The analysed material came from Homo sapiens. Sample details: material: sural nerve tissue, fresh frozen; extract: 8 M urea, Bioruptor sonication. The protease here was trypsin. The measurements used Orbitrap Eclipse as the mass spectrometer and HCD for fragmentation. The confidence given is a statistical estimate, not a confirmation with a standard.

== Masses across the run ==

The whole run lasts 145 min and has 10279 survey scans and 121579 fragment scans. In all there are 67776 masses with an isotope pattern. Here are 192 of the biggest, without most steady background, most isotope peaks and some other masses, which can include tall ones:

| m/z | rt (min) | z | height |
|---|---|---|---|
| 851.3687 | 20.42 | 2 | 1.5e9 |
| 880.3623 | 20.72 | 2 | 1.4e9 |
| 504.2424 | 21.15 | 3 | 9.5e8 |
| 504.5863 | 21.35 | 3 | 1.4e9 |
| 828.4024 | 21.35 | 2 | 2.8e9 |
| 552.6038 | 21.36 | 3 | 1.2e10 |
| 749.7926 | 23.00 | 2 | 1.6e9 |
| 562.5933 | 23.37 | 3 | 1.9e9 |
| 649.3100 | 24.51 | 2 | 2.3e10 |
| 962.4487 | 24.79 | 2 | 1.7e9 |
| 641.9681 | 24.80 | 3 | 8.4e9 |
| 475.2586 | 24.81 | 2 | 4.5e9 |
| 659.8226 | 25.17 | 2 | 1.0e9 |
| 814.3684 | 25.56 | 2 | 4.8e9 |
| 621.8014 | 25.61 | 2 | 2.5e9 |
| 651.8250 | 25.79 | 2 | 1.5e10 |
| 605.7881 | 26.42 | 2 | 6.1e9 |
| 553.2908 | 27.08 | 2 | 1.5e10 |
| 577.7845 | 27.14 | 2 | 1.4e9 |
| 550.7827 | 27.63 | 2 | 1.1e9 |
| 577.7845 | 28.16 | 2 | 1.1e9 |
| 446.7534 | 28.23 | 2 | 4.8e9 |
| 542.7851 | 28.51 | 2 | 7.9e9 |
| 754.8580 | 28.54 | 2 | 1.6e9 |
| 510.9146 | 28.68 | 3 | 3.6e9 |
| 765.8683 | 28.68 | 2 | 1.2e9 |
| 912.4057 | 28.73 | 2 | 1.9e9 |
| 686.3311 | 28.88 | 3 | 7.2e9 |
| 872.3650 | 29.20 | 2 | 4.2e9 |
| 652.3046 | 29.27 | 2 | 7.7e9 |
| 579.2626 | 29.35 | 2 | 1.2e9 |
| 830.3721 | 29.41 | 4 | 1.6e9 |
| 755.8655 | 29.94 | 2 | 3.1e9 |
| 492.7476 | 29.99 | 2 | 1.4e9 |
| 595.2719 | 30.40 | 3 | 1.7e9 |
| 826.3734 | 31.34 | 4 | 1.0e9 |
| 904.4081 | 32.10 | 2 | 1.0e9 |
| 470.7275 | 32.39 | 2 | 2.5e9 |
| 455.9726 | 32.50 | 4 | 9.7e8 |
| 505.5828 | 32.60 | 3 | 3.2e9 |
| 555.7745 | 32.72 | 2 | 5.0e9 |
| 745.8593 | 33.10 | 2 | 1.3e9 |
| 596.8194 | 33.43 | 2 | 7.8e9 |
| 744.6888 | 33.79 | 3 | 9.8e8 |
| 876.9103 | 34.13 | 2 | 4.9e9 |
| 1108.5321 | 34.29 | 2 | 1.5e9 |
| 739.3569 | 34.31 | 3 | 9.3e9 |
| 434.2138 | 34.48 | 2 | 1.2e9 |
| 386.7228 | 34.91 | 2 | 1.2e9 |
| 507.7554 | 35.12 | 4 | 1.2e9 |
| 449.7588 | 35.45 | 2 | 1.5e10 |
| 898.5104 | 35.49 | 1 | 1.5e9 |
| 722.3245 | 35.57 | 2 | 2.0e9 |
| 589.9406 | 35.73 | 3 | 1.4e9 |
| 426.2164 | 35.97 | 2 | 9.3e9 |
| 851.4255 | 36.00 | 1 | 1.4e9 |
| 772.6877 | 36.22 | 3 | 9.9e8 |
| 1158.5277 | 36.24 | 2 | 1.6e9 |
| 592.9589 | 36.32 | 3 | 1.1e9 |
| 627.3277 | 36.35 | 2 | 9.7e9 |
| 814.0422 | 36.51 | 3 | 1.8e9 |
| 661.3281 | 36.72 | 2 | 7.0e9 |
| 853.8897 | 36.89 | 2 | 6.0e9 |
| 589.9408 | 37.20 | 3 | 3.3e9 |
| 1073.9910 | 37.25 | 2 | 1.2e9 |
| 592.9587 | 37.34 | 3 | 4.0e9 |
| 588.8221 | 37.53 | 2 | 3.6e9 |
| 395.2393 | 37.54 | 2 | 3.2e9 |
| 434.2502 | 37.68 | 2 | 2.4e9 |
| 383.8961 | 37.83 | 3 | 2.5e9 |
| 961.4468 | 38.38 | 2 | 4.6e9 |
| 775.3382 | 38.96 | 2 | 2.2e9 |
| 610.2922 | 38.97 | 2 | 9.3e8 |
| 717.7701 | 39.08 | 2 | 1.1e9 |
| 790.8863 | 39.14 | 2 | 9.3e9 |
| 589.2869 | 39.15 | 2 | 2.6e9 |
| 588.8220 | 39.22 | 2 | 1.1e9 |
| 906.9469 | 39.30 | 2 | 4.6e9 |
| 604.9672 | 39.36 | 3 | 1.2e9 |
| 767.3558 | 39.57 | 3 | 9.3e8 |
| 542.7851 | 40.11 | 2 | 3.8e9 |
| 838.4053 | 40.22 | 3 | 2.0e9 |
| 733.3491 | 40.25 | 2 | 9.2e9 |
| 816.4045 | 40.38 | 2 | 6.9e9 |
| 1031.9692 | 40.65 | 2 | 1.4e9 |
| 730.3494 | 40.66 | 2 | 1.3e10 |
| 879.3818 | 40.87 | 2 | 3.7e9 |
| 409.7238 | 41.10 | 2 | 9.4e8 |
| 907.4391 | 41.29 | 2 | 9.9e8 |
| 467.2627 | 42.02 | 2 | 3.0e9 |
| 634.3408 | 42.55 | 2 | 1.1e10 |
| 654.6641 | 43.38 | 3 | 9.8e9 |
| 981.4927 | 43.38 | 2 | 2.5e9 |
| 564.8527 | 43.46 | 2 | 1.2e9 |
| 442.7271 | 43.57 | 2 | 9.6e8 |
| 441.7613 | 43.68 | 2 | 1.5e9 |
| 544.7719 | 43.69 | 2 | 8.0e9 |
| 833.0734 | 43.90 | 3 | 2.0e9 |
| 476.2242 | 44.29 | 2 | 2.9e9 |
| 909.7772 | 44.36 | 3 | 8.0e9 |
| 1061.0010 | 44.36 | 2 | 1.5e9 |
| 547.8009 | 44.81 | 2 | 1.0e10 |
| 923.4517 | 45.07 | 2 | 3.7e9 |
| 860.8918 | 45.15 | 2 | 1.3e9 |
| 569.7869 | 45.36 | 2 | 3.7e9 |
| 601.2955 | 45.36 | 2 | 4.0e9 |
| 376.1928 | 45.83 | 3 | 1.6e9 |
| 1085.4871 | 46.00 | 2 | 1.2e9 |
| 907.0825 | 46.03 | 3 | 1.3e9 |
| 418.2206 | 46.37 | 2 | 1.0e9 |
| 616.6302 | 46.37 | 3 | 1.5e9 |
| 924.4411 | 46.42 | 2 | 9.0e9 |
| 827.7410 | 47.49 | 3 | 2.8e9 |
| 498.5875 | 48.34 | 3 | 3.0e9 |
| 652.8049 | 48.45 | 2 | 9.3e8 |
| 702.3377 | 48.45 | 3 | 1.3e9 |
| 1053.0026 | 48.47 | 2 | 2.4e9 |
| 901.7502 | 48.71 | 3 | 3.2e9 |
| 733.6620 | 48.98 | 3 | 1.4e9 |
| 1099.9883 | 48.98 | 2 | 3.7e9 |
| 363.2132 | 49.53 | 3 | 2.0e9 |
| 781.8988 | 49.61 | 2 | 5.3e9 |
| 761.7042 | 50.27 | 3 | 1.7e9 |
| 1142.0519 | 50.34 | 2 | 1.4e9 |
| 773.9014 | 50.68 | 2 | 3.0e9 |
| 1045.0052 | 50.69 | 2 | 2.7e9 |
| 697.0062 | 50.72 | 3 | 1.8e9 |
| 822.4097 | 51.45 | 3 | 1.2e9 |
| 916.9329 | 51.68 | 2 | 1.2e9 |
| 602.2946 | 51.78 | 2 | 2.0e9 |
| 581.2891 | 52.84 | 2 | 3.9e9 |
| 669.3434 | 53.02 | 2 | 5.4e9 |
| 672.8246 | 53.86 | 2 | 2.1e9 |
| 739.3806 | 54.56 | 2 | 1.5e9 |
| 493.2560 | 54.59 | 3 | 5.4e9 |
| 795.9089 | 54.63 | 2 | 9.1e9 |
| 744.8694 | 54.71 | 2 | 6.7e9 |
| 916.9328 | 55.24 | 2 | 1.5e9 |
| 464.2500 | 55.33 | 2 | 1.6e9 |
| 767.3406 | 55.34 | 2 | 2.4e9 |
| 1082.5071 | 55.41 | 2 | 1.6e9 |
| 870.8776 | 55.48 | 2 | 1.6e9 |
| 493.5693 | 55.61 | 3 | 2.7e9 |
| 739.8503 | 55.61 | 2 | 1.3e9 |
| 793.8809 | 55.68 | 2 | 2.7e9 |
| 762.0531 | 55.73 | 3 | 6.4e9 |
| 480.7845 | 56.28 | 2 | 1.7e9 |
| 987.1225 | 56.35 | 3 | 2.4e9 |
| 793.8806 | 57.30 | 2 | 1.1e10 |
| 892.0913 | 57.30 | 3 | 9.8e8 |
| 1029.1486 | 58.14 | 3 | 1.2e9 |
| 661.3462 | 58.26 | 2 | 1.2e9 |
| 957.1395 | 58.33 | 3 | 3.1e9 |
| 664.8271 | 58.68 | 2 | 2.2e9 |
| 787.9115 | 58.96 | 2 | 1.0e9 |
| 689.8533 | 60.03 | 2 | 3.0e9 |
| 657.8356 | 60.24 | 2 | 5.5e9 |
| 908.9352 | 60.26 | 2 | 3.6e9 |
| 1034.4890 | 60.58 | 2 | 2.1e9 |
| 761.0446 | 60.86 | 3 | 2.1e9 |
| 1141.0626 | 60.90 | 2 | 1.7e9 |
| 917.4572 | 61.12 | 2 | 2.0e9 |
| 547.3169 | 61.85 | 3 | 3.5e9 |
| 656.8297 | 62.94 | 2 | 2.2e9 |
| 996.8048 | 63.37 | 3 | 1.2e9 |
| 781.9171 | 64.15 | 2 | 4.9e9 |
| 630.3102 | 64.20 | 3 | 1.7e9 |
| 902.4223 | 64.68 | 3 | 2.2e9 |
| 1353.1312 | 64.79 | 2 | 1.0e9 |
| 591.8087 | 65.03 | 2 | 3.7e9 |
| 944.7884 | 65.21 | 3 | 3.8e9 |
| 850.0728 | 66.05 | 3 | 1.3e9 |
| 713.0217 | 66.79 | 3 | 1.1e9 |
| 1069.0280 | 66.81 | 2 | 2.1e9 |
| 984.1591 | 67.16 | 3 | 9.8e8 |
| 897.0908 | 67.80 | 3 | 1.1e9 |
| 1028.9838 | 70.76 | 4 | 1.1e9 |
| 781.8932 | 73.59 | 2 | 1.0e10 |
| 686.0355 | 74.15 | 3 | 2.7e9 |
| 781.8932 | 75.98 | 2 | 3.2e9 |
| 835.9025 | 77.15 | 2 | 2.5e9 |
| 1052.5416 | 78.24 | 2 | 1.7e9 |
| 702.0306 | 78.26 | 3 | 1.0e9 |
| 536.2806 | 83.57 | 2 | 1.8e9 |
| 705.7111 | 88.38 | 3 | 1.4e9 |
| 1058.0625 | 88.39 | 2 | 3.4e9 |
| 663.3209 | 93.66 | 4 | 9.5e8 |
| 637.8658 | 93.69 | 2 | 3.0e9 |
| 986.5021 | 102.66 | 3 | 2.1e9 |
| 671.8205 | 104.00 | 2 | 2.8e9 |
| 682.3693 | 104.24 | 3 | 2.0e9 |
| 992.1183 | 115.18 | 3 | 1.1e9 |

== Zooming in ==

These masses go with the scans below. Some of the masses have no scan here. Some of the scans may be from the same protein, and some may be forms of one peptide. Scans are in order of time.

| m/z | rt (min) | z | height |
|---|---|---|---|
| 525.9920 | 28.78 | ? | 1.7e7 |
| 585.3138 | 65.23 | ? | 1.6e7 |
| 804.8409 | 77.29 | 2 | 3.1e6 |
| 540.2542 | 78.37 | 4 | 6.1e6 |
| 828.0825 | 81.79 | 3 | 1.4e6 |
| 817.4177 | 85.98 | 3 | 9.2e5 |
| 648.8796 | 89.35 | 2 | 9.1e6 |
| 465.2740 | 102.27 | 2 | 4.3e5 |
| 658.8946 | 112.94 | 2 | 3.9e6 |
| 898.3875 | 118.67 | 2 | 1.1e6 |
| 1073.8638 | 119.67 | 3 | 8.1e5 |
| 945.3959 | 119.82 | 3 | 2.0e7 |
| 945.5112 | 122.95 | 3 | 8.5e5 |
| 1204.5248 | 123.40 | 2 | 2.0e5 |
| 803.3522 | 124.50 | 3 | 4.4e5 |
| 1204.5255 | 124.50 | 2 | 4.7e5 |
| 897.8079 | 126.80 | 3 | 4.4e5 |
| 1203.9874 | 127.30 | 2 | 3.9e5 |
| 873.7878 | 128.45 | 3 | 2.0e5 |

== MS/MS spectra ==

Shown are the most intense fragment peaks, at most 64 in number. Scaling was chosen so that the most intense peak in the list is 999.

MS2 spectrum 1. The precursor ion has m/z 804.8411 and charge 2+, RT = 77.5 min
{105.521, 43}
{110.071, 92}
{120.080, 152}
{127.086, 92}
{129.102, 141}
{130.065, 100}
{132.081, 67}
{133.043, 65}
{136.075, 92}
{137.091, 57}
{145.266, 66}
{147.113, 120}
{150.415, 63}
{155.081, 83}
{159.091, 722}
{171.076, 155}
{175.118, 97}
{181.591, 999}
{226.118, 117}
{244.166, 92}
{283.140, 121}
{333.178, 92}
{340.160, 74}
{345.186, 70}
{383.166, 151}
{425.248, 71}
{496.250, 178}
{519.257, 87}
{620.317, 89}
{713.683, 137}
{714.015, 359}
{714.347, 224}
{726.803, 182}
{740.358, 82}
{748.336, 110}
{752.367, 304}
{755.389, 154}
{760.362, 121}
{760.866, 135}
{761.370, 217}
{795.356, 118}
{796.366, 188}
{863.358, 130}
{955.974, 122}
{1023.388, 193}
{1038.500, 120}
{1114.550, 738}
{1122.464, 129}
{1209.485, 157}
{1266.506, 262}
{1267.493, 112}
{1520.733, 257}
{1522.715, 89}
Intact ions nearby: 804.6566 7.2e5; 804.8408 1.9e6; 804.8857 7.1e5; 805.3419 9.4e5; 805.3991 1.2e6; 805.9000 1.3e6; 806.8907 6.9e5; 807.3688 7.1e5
Ranking:
1) GVWGSVC(+57.02)DDNWGEK (99%)
Protein: CD5 antigen-like (CD5L, O43866)
Peak annotations:
129.102	a2
133.043	imm(C(cam))
147.113	y1
159.091	imm(W)
333.178	y3
519.257	y4
726.803	y12 2+
748.336	y6
863.358	y7
1023.388	y8
1122.464	y9
1209.485	y10
1266.506	y11

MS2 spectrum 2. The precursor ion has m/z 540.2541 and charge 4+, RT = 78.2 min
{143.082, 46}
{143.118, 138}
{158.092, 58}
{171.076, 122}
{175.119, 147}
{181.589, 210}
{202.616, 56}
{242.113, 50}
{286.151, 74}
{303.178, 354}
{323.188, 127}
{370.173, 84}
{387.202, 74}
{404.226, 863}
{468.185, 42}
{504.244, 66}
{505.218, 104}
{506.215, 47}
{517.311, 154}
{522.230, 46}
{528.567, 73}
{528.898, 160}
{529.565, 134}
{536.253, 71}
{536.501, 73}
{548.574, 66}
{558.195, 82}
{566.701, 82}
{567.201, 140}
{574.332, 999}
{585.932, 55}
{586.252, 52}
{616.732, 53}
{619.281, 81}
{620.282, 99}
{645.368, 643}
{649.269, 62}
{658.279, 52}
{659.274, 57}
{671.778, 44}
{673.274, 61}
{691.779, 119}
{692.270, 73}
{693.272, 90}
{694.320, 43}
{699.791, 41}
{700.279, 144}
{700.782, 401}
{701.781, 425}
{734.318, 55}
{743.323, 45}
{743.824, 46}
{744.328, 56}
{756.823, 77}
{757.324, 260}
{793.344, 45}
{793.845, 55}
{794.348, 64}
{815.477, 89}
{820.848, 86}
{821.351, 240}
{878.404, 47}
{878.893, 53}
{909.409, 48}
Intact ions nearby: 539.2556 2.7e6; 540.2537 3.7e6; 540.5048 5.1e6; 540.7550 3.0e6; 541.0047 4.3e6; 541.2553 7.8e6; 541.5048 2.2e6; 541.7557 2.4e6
Ranking: not identified

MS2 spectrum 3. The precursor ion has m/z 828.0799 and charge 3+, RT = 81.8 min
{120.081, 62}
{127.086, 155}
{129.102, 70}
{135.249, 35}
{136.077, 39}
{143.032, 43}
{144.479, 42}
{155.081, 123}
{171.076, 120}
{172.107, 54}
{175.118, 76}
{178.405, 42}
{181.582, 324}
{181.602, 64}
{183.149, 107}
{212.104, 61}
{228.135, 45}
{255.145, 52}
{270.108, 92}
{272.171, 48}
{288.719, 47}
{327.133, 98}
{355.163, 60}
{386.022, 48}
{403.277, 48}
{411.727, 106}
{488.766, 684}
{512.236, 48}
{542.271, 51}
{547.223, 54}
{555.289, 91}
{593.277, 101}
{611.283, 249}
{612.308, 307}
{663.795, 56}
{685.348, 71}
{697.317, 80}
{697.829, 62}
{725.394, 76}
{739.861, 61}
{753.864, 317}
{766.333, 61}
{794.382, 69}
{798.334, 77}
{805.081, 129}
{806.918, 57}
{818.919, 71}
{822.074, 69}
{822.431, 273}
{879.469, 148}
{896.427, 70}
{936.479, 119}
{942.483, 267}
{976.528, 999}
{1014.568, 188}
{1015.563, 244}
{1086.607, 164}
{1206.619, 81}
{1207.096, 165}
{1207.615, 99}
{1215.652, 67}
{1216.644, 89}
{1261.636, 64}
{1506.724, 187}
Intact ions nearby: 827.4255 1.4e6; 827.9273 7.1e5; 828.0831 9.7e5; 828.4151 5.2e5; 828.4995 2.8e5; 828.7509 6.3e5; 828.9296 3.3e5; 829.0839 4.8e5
Ranking:
1) GPP(+15.99)GP(+15.99)VGP(+15.99)SGKDGANGIPGPIGP(+15.99)P(+15.99)GPR (10%)
2) GP(+15.99)P(+15.99)GP(+15.99)VGPSGKDGANGIPGPIGP(+15.99)P(+15.99)GPR (10%)
3) GP(+15.99)P(+15.99)GPVGP(+15.99)SGKDGANGIPGPIGP(+15.99)P(+15.99)GPR (10%)
Positional isomers that this scan does not fully resolve.
Protein: Collagen alpha-1(II) chain (COL2A1, P02458), if the peptide is right
Peak annotations (top candidate):
127.086	a2
155.081	b2
171.076	int P(+15.99)G
175.118	y1
255.145	y2-NH3
272.171	y2
411.727	y8 2+
488.766	y10 2+
555.289	y5
612.308	y6
697.317	b16 2+
725.394	y7
753.864	b17 2+
794.382	b9
822.074	precursor-H2O 3+
822.431	y8
879.469	y9
936.479	y20-NH3 2+
976.528	y10
1506.724	b17

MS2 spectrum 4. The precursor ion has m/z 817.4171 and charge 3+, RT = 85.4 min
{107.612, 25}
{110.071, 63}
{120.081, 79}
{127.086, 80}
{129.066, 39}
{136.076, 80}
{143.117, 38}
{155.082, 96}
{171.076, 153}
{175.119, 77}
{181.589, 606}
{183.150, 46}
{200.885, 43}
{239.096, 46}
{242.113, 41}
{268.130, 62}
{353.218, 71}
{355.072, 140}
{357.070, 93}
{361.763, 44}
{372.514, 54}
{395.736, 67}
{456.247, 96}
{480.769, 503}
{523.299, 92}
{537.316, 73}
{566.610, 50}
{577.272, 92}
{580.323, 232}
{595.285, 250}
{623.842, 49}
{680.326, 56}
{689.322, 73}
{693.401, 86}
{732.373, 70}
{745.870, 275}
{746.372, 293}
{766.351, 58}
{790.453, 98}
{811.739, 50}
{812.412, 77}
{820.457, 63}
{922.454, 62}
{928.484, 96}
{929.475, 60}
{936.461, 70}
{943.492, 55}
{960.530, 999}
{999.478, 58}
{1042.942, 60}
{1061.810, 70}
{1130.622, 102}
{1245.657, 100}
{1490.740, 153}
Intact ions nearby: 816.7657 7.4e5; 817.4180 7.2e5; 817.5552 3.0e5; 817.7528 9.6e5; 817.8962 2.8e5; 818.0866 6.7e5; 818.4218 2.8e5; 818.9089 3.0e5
Ranking:
1) GPP(+15.99)GP(+15.99)VGPSGKDGANGIP(+15.99)GPIGPPGPR (10%)
2) GPP(+15.99)GPVGP(+15.99)SGKDGANGIP(+15.99)GPIGPPGPR (10%)
3) GP(+15.99)P(+15.99)GPVGPSGKDGANGIP(+15.99)GPIGPPGPR (10%)
Positional isomers that this scan does not fully resolve.
Protein: Collagen alpha-1(II) chain (COL2A1, P02458), if the peptide is right
Peak annotations (top candidate):
127.086	a2
129.066	int GA
155.082	b2
171.076	int P(+15.99)G
175.119	y1
242.113	int GPS
268.130	b3
395.736	y8 2+
480.769	y10 2+
523.299	y5
537.316	y11 2+
580.323	y6
595.285	b14-NH3 2+
680.326	b16-H2O 2+
689.322	b16 2+
693.401	y7
745.870	b17 2+
746.372	b17 2+ 13C
790.453	y8
811.739	precursor-NH3 3+
943.492	y10-NH3
960.530	y10
1130.622	y12
1490.740	b17

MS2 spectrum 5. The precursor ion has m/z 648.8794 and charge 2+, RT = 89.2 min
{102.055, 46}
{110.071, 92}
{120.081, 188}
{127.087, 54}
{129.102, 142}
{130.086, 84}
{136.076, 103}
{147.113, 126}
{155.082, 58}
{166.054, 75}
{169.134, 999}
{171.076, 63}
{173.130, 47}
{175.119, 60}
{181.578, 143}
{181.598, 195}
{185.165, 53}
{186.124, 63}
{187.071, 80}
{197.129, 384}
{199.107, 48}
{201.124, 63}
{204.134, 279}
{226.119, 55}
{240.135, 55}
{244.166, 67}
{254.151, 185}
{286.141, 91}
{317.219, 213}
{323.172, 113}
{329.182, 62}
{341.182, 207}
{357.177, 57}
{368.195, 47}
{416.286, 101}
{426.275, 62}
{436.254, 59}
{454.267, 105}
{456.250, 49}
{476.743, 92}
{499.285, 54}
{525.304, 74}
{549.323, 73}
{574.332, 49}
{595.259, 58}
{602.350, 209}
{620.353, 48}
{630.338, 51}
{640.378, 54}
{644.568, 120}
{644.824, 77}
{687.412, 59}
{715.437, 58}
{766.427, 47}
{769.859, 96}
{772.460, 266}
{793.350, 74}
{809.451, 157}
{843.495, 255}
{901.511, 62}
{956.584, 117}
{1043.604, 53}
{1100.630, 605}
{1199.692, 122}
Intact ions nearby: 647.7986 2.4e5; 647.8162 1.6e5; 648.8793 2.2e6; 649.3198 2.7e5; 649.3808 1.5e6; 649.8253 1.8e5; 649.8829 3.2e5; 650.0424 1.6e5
Ranking:
1) PVGSLAGIGEVLGK (90%)
Protein: Barrier-to-autointegration factor (BANF1, O75531)
Peak annotations:
102.055	imm(E)
129.102	y1-H2O
130.086	y1-NH3
147.113	y1
169.134	a2
173.130	int SL-CO
186.124	y2-H2O
187.071	int GE
197.129	b2
201.124	int SL
204.134	y2
254.151	b3
286.141	int GEV
317.219	y3
323.172	b4-H2O
329.182	int GSLA
341.182	b4
357.177	int GIGE
416.286	y4
426.275	a5
436.254	b5-H2O
454.267	b5
525.304	b6
602.350	y6
715.437	y7
772.460	y8
843.495	y9
956.584	y10
1043.604	y11
1100.630	y12
1199.692	y13

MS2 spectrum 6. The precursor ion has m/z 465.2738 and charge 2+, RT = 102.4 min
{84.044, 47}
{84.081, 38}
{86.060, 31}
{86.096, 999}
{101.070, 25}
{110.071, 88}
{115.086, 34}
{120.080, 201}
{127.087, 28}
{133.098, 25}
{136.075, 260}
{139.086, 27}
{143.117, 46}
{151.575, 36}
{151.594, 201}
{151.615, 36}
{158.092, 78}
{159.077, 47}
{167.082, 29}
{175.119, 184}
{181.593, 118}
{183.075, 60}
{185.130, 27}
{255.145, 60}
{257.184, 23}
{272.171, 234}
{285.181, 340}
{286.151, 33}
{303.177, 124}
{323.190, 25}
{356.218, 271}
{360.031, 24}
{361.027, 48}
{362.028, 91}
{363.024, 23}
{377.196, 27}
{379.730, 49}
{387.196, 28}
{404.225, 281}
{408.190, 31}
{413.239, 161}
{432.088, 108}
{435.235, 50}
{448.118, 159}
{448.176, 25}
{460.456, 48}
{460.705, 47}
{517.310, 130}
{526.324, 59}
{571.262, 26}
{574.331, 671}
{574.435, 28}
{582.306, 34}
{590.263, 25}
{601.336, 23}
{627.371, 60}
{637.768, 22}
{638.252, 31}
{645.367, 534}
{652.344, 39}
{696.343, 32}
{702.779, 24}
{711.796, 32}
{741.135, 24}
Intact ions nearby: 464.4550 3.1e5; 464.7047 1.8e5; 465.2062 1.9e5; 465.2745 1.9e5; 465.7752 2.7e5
Ranking:
1) LELGITQR (95%)
Protein: Protein bassoon (BSN, Q9UPA5)
Peak annotations:
84.044	imm(E-H2O)
86.096	imm(L/I)
101.070	imm(Q)
158.092	y1-NH3
175.119	y1
286.151	y2-NH3
303.177	y2
356.218	b3
387.196	y3-NH3
404.225	y3
413.239	b4
517.310	y4
526.324	b5
574.331	y5
627.371	b6

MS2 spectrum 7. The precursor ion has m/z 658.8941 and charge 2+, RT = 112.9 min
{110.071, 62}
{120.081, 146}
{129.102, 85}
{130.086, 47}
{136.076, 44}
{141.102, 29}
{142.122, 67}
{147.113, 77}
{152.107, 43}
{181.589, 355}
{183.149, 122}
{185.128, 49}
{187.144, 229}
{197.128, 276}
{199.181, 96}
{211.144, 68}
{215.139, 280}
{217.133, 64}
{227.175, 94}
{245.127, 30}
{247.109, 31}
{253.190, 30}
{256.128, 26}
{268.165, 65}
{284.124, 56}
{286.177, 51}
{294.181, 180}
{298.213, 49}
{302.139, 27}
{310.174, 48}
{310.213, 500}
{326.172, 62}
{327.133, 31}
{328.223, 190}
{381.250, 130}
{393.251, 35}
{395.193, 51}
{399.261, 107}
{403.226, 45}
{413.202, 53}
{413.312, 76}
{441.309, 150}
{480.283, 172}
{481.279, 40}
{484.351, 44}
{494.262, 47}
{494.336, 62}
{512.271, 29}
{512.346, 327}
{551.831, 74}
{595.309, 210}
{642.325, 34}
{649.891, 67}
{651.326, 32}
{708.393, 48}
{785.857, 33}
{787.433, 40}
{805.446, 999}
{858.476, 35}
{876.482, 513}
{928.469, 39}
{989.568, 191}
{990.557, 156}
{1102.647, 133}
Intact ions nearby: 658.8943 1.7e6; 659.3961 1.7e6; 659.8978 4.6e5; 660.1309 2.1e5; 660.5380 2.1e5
Ranking:
1) LTLLAPLN(+0.98)SVFK (99%)
Protein: Transforming growth factor-beta-induced protein ig-h3 (TGFBI, Q15582)
Peak annotations:
120.081	imm(F)
129.102	y1-H2O
130.086	y1-NH3
147.113	y1
183.149	int PL-CO
185.128	int LA
187.144	a2
197.128	b2-H2O
199.181	int LL-CO
211.144	int PL
215.139	b2
227.175	int LL
294.181	y2
298.213	int LLA
310.213	b3-H2O
326.172	int PLN(+0.98)
328.223	b3
393.251	y3
399.261	int TLLA
403.226	y7 2+
413.202	int PLN(+0.98)S
413.312	a4
441.309	b4
480.283	y4
484.351	a5
494.336	b5-H2O
512.271	int PLN(+0.98)SV
512.346	b5
551.831	y10 2+
595.309	y5
649.891	precursor-H2O 2+
708.393	y6
787.433	y7-H2O
805.446	y7
858.476	y8-H2O
876.482	y8
989.568	y9
1102.647	y10

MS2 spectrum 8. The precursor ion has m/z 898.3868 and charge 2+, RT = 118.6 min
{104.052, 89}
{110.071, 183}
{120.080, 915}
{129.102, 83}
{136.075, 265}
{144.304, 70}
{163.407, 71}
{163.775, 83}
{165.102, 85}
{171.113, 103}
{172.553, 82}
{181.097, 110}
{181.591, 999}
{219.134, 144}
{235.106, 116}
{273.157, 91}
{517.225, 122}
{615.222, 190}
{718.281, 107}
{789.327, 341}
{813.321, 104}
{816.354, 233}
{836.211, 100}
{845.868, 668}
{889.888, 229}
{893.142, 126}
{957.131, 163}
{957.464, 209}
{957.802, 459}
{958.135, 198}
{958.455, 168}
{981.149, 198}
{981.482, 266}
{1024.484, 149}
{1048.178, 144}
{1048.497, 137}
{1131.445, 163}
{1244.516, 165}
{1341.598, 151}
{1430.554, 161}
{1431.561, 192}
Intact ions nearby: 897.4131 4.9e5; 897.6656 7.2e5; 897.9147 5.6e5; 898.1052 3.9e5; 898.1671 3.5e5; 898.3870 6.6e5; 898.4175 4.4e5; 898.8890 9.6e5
Ranking:
1) FGSYC(+57.02)PTTC(+57.02)GIADFLS (90%)
Protein: Fibrinogen gamma chain (FGG, P02679)
Peak annotations:
120.080	imm(F)
136.075	imm(Y)
219.134	y2
615.222	b5
813.321	b7
889.888	precursor-NH3 2+
1131.445	b10
1244.516	b11
1341.598	y12
1430.554	b13
1431.561	b13 13C

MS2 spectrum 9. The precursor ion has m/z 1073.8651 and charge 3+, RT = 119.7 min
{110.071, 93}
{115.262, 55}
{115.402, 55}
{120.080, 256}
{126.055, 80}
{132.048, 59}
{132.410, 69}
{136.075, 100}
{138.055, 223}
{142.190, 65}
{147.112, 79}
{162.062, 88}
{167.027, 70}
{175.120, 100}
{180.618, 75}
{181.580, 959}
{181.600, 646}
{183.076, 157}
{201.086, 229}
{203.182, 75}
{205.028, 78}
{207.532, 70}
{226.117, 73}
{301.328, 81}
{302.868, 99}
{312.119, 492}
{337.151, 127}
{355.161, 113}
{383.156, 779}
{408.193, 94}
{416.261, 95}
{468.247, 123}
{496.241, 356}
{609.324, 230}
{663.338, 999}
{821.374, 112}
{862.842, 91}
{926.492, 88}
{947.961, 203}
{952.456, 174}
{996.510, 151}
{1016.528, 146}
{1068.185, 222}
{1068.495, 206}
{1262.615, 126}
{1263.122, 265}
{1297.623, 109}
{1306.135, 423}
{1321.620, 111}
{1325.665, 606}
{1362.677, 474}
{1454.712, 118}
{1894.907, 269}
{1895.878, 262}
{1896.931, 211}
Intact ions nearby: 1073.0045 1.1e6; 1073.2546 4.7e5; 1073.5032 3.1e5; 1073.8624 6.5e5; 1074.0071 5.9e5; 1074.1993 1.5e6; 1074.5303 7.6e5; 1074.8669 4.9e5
Ranking:
1) (-17.03)-QAEAILSNQEYTLAHLEPPDSLEAAEAGIR (90%)
Protein: Spectrin beta chain, erythrocytic (SPTB, P11277)
Peak annotations:
110.071	imm(H)
136.075	imm(Y)
175.120	y1
183.076	b2
201.086	int AE
312.119	b3
355.161	a4
383.156	b4
416.261	y4
468.247	a5
496.241	b5
609.324	b6
663.338	y13 2+
947.961	b17 2+
1016.528	y10
1068.185	precursor-NH3 3+
1262.615	y23 2+
1263.122	y23 2+ 13C
1297.623	y24-NH3 2+
1306.135	y24 2+
1325.665	y13
1362.677	y25 2+
1454.712	y14
1894.907	b17

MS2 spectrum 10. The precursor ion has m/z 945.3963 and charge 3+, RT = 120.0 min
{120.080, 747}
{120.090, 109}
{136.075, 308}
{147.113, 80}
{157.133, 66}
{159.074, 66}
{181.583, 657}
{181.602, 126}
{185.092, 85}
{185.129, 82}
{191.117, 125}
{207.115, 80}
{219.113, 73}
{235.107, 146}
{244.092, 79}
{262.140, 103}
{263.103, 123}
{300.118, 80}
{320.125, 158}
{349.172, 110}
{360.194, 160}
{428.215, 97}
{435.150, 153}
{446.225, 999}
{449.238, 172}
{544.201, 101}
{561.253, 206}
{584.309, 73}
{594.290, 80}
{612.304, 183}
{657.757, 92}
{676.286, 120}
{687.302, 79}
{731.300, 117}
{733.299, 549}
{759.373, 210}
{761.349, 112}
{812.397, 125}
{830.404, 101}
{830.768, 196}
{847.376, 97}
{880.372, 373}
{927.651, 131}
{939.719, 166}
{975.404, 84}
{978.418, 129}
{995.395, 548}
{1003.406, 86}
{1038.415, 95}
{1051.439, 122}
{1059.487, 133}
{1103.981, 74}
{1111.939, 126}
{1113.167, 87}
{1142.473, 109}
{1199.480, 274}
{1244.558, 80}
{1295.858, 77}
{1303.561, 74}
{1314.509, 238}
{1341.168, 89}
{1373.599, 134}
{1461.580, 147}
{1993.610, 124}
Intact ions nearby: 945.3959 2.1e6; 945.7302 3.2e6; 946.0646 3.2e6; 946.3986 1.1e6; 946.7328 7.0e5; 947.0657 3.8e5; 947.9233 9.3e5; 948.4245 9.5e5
Ranking:
1) LTYAYFAGGDAGDAFDGFDFGDDPSDK (99%)
Protein: Fibrinogen gamma chain (FGG, P02679)
Peak annotations:
120.080	imm(F)
136.075	imm(Y)
147.113	y1
185.092	int PS
191.117	int FA-CO
207.115	int YA-CO
219.113	int FA
235.107	int YA
244.092	int GDA
262.140	y2
263.103	int FD
300.118	int DPS
320.125	int FDG
349.172	y3
360.194	b3-H2O
428.215	y4-H2O
435.150	int DGFD
446.225	y4
449.238	b4
561.253	y5
584.309	a5
594.290	b5-H2O
612.304	b5
657.757	y12 2+
676.286	y6
731.300	y13 2+
733.299	y7
759.373	b6
812.397	b7-H2O
830.404	b7
880.372	y8
939.719	precursor-NH3 3+
995.395	y9
1038.415	y21 2+
1059.487	b10
1111.939	y22 2+
1142.473	y10
1199.480	y11
1314.509	y12
1373.599	b14
1461.580	y13

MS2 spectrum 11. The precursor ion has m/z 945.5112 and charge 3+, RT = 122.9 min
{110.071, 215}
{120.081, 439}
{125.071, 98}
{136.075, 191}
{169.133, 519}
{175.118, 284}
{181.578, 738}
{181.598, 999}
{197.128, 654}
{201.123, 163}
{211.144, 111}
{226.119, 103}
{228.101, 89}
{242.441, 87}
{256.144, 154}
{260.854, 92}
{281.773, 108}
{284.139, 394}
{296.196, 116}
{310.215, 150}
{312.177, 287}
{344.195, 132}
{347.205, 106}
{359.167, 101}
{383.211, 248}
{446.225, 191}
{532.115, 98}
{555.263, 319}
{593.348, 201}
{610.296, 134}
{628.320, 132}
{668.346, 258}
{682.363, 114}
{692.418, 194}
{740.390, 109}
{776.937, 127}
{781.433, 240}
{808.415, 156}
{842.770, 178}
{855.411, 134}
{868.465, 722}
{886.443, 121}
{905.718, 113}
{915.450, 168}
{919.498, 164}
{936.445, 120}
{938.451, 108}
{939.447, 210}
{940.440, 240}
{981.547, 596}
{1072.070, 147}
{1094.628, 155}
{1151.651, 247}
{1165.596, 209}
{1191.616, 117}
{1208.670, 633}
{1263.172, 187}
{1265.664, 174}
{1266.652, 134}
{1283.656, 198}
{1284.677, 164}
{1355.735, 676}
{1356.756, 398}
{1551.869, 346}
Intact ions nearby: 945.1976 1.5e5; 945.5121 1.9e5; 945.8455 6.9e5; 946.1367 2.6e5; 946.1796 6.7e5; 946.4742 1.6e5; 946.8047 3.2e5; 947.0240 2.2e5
Ranking:
1) VPIPWVSGTSASTPVFGGILSLINEHR (99%)
Protein: Tripeptidyl-peptidase 1 (TPP1, O14773)
Peak annotations:
110.071	imm(H)
120.081	imm(F)
169.133	a2
175.118	y1
197.128	b2
201.123	int LS
211.144	int PI
256.144	int PW-CO
284.139	int PW
310.215	b3
312.177	y2
344.195	int PVF
383.211	int PWV
555.263	y4
593.348	b5
668.346	y5
692.418	b6
781.433	y6
868.465	y7
919.498	b9-H2O
981.547	y8
1072.070	y21 2+
1094.628	y9
1151.651	y10
1208.670	y11
1263.172	y24 2+
1265.664	b13-H2O
1283.656	b13
1355.735	y12
1551.869	y14

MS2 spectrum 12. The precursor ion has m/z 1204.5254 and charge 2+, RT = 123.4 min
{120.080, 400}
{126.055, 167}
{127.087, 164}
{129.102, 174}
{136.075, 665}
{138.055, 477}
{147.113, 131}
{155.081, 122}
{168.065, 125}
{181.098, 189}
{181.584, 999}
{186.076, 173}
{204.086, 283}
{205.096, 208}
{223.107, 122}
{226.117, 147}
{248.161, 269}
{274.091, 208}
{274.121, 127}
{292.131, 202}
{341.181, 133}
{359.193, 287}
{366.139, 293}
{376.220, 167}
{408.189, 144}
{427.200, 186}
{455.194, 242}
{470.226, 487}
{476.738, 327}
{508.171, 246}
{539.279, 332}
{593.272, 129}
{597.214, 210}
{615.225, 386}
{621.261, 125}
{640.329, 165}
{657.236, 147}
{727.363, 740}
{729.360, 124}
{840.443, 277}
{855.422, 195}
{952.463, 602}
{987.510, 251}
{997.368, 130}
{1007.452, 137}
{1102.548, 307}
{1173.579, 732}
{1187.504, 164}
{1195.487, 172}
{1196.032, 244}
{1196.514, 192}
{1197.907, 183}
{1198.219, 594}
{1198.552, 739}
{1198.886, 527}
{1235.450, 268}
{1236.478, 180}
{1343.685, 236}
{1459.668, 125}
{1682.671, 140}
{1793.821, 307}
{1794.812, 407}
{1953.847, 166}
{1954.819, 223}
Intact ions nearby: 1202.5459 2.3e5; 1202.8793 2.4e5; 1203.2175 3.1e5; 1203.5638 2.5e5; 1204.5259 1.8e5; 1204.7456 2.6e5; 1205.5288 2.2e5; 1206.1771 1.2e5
Ranking:
1) FGSYC(+57.02)PTTC(+47.98)GIADFLSTYQTK (85%)
Protein: Fibrinogen gamma chain (FGG, P02679)
Peak annotations:
120.080	imm(F)
129.102	y1-H2O
136.075	imm(Y)
147.113	y1
205.096	b2
248.161	y2
274.121	b3-H2O
292.131	b3
359.193	y3-NH3
376.220	y3
427.200	a4
455.194	b4
508.171	int PTTC(+47.98)G
539.279	y4
597.214	b5-H2O
615.225	b5
640.329	y5
727.363	y6
840.443	y7
987.510	y8
1102.548	y9
1173.579	y10
1196.032	precursor-NH3 2+
1235.450	b11
1343.685	y12
1793.821	y16
1794.812	y16 13C
1953.847	y17

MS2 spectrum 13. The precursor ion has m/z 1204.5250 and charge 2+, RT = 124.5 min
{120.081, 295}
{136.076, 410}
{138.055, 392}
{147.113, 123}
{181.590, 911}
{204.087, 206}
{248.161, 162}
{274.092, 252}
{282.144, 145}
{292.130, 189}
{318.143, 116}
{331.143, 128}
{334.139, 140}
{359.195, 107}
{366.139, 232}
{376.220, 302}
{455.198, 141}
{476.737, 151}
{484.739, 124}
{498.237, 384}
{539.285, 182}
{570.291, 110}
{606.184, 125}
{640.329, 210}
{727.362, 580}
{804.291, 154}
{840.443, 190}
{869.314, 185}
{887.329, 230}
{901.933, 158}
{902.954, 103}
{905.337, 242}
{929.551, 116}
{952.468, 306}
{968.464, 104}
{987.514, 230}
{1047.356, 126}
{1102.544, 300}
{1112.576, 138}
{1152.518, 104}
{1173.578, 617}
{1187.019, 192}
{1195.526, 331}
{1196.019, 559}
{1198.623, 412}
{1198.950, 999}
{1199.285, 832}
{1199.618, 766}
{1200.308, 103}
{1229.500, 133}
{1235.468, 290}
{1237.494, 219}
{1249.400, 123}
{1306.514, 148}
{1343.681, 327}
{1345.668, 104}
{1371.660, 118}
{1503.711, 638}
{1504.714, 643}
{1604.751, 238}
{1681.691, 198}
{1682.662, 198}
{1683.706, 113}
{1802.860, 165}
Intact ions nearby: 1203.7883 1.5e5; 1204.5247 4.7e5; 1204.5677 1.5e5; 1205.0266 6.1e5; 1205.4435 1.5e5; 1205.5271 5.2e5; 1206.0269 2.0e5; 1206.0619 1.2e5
The same precursor as scan 12. A modification may sit on another residue here, which would move the fragments between the two sites. Recurring here: scan 12's y4, y5, y6, y7, y8, y9, y10 and y12.
Ranking:
1) FGSYC(+47.98)PTTC(+57.02)GIADFLSTYQTK (90%)
Protein: Fibrinogen gamma chain (FGG, P02679)
Peak annotations:
120.081	imm(F)
136.076	imm(Y)
147.113	y1
248.161	y2
292.130	b3
331.143	int C(+57.02)GI
334.139	int ADF
359.195	y3-NH3
376.220	y3
455.198	b4
539.285	y4
606.184	b5
640.329	y5
727.362	y6
804.291	b7
840.443	y7
887.329	b8-H2O
901.933	y16 2+
905.337	b8
987.514	y8
1047.356	b9-H2O
1102.544	y9
1173.578	y10
1195.526	precursor-H2O 2+
1196.019	precursor-NH3 2+
1235.468	b11
1306.514	b12
1343.681	y12
1503.711	y13
1504.714	y13 13C
1604.751	y14
1681.691	b15
1802.860	y16

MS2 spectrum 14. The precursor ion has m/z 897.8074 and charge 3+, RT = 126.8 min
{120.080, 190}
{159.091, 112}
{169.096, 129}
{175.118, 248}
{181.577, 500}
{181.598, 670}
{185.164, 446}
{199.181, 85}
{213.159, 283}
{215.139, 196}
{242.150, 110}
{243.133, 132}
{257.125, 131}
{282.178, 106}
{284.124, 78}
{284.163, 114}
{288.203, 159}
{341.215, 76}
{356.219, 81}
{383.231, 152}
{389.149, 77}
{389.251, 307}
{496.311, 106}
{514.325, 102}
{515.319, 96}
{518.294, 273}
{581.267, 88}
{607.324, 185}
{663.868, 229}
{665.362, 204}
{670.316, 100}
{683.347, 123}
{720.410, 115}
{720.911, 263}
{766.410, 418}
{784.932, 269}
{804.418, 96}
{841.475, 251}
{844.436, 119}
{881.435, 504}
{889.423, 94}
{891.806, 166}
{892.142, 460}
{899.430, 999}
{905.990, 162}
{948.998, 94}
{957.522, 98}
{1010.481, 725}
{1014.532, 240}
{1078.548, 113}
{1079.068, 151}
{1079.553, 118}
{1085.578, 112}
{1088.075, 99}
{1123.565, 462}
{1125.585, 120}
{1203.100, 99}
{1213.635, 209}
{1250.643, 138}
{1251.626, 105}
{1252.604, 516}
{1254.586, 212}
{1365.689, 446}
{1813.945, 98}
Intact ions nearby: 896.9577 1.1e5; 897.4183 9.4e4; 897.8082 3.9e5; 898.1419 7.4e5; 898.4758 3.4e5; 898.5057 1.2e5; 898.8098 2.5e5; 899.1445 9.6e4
Ranking:
1) VISTITN(+0.98)NIQQIIEIEDTFETLR (50%)
2) VISTITNN(+0.98)IQQIIEIEDTFETLR (50%)
Positional isomers that this scan does not fully resolve.
Protein: Transforming growth factor-beta-induced protein ig-h3 (TGFBI, Q15582)
Peak annotations (top candidate):
120.080	imm(F)
175.118	y1
185.164	a2
213.159	b2
215.139	int TI
242.150	int IQ
243.133	int IE
257.125	int QQ
282.178	b3-H2O
288.203	y2
356.219	int IIE
383.231	b4-H2O
389.251	y3
496.311	b5-H2O
514.325	b5
518.294	y4
665.362	y5
683.347	y11 2+
766.410	y6
844.436	b8
881.435	y7
891.806	precursor-H2O 3+
892.142	precursor-NH3 3+
957.522	b9
1010.481	y8
1085.578	b10
1123.565	y9
1213.635	b11
1252.604	y10
1365.689	y11

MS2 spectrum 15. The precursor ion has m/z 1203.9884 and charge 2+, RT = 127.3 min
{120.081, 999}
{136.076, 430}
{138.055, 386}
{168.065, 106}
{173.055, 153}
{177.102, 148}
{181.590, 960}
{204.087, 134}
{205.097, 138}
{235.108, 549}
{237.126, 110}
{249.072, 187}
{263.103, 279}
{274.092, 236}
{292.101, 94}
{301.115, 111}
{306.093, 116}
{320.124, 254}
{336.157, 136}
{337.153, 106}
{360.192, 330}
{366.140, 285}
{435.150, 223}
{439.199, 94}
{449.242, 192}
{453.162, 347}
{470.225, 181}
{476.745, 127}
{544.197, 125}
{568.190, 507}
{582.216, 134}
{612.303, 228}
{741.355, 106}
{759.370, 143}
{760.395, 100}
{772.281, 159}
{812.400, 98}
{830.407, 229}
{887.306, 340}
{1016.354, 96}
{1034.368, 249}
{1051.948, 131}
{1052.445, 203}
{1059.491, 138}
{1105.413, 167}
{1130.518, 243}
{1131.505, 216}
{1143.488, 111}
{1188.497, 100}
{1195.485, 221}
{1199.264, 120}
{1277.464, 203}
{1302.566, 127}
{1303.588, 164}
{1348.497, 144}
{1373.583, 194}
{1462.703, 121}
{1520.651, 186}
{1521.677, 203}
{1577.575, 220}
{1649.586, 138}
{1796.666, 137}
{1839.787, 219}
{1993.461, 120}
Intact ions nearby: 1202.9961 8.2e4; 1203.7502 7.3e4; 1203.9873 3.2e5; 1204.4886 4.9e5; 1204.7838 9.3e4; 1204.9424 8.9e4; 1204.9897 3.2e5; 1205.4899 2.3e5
Relative to scan 10, this peptide measures about 427.20 Da lighter. Shared peaks include scan 10's b4, b5, b6 and b7. Shifted by that mass: that scan's y7 to 306.093 (y3 here), y8 to 453.162 (y4 here), y9 to 568.190 (y5 here), y11 to 772.281 (y7 here), y12 to 887.306 (y8 here).
Ranking:
1) LTYAYFAGGDAGDAFDGFDFGDD (99%)
Protein: Fibrinogen gamma chain (FGG, P02679)
Peak annotations:
120.081	imm(F)
136.076	imm(Y)
173.055	int GD
177.102	int GF-CO
205.097	int GF
235.108	int YA
249.072	y2
263.103	int FD
301.115	int AGGD
306.093	y3
320.124	int FDG
336.157	int TYA
360.192	b3-H2O
435.150	y4-H2O
439.199	int YFAG
449.242	b4
453.162	y4
568.190	y5
612.303	b5
741.355	b6-H2O
759.370	b6
772.281	y7
812.400	b7-H2O
830.407	b7
887.306	y8
1016.354	y9-H2O
1034.368	y9
1105.413	y10
1130.518	b11
1195.485	precursor-NH3 2+
1277.464	y12
1302.566	b13
1348.497	y13
1577.575	y16
1839.787	b18

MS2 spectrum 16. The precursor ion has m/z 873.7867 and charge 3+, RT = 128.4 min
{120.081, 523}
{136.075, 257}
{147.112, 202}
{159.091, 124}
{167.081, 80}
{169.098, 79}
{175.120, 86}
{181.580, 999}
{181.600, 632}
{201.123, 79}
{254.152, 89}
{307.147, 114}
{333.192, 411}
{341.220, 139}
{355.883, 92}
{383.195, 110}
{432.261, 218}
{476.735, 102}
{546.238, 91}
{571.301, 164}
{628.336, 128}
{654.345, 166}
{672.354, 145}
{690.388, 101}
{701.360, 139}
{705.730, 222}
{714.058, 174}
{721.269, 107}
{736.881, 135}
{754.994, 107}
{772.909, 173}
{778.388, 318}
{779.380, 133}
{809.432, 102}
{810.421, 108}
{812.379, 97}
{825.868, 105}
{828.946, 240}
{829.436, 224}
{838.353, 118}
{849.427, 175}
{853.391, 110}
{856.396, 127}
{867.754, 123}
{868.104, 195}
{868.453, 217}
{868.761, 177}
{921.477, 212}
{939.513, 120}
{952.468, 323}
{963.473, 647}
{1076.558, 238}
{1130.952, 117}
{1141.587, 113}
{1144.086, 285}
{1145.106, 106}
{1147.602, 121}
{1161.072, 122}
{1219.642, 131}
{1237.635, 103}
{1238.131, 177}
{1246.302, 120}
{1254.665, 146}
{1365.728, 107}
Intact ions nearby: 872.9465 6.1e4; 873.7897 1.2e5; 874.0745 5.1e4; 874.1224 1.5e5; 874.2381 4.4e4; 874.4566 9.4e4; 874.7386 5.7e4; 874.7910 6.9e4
Ranking:
1) EGTLGLTPAVSDLFAAINASC(+57.02)VVWK (99%)
Protein: Protein 4.2 (EPB42, P16452)
Peak annotations:
120.081	imm(F)
147.112	y1
159.091	imm(W)
333.192	y2
383.195	b4-H2O
432.261	y3
571.301	b6
654.345	b7-H2O
672.354	b7
778.388	y6
849.427	y7
868.104	precursor-NH3 3+
939.513	b10
963.473	y8
1076.558	y9
1141.587	b12
1147.602	y10
1254.665	b13

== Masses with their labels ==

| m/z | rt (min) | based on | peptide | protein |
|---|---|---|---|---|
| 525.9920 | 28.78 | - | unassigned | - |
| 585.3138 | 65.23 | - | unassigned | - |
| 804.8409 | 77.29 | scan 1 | GVWGSVC(+57.02)DDNWGEK | CD5L |
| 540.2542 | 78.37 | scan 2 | unassigned | - |
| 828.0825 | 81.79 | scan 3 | GPP(+15.99)GP(+15.99)VGP(+15.99)SGKDGANGIPGPIGP(+15.99)P(+15.99)GPR (only a guess) | COL2A1, if the peptide is right |
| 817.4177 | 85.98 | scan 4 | GPP(+15.99)GP(+15.99)VGPSGKDGANGIP(+15.99)GPIGPPGPR (only a guess) | COL2A1, if the peptide is right |
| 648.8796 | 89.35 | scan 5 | PVGSLAGIGEVLGK | BANF1 |
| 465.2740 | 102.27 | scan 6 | LELGITQR | BSN |
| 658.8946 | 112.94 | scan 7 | LTLLAPLN(+0.98)SVFK | TGFBI |
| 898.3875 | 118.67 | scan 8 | FGSYC(+57.02)PTTC(+57.02)GIADFLS | FGG |
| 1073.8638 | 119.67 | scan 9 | (-17.03)-QAEAILSNQEYTLAHLEPPDSLEAAEAGIR | SPTB |
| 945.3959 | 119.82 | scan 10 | LTYAYFAGGDAGDAFDGFDFGDDPSDK | FGG |
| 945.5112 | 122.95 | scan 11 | VPIPWVSGTSASTPVFGGILSLINEHR | TPP1 |
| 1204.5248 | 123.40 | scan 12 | FGSYC(+57.02)PTTC(+47.98)GIADFLSTYQTK | FGG |
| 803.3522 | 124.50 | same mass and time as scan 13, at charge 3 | FGSYC(+47.98)PTTC(+57.02)GIADFLSTYQTK | FGG |
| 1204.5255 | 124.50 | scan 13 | FGSYC(+47.98)PTTC(+57.02)GIADFLSTYQTK | FGG |
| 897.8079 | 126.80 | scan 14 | VISTITN(+0.98)NIQQIIEIEDTFETLR (site uncertain) | TGFBI |
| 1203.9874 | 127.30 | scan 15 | LTYAYFAGGDAGDAFDGFDFGDD | FGG |
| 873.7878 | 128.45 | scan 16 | EGTLGLTPAVSDLFAAINASC(+57.02)VVWK | EPB42 |

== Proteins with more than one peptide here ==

- Scans 7 and 14: 2 peptides of Transforming growth factor-beta-induced protein ig-h3 (TGFBI, Q15582). These scans cover residues 235-257 and 410-421 of its 683 residues.
- Scans 8, 10, 12, 13 and 15: 4 peptides of Fibrinogen gamma chain (FGG, P02679). These scans cover residues 41-61 and 302-328 of its 453 residues.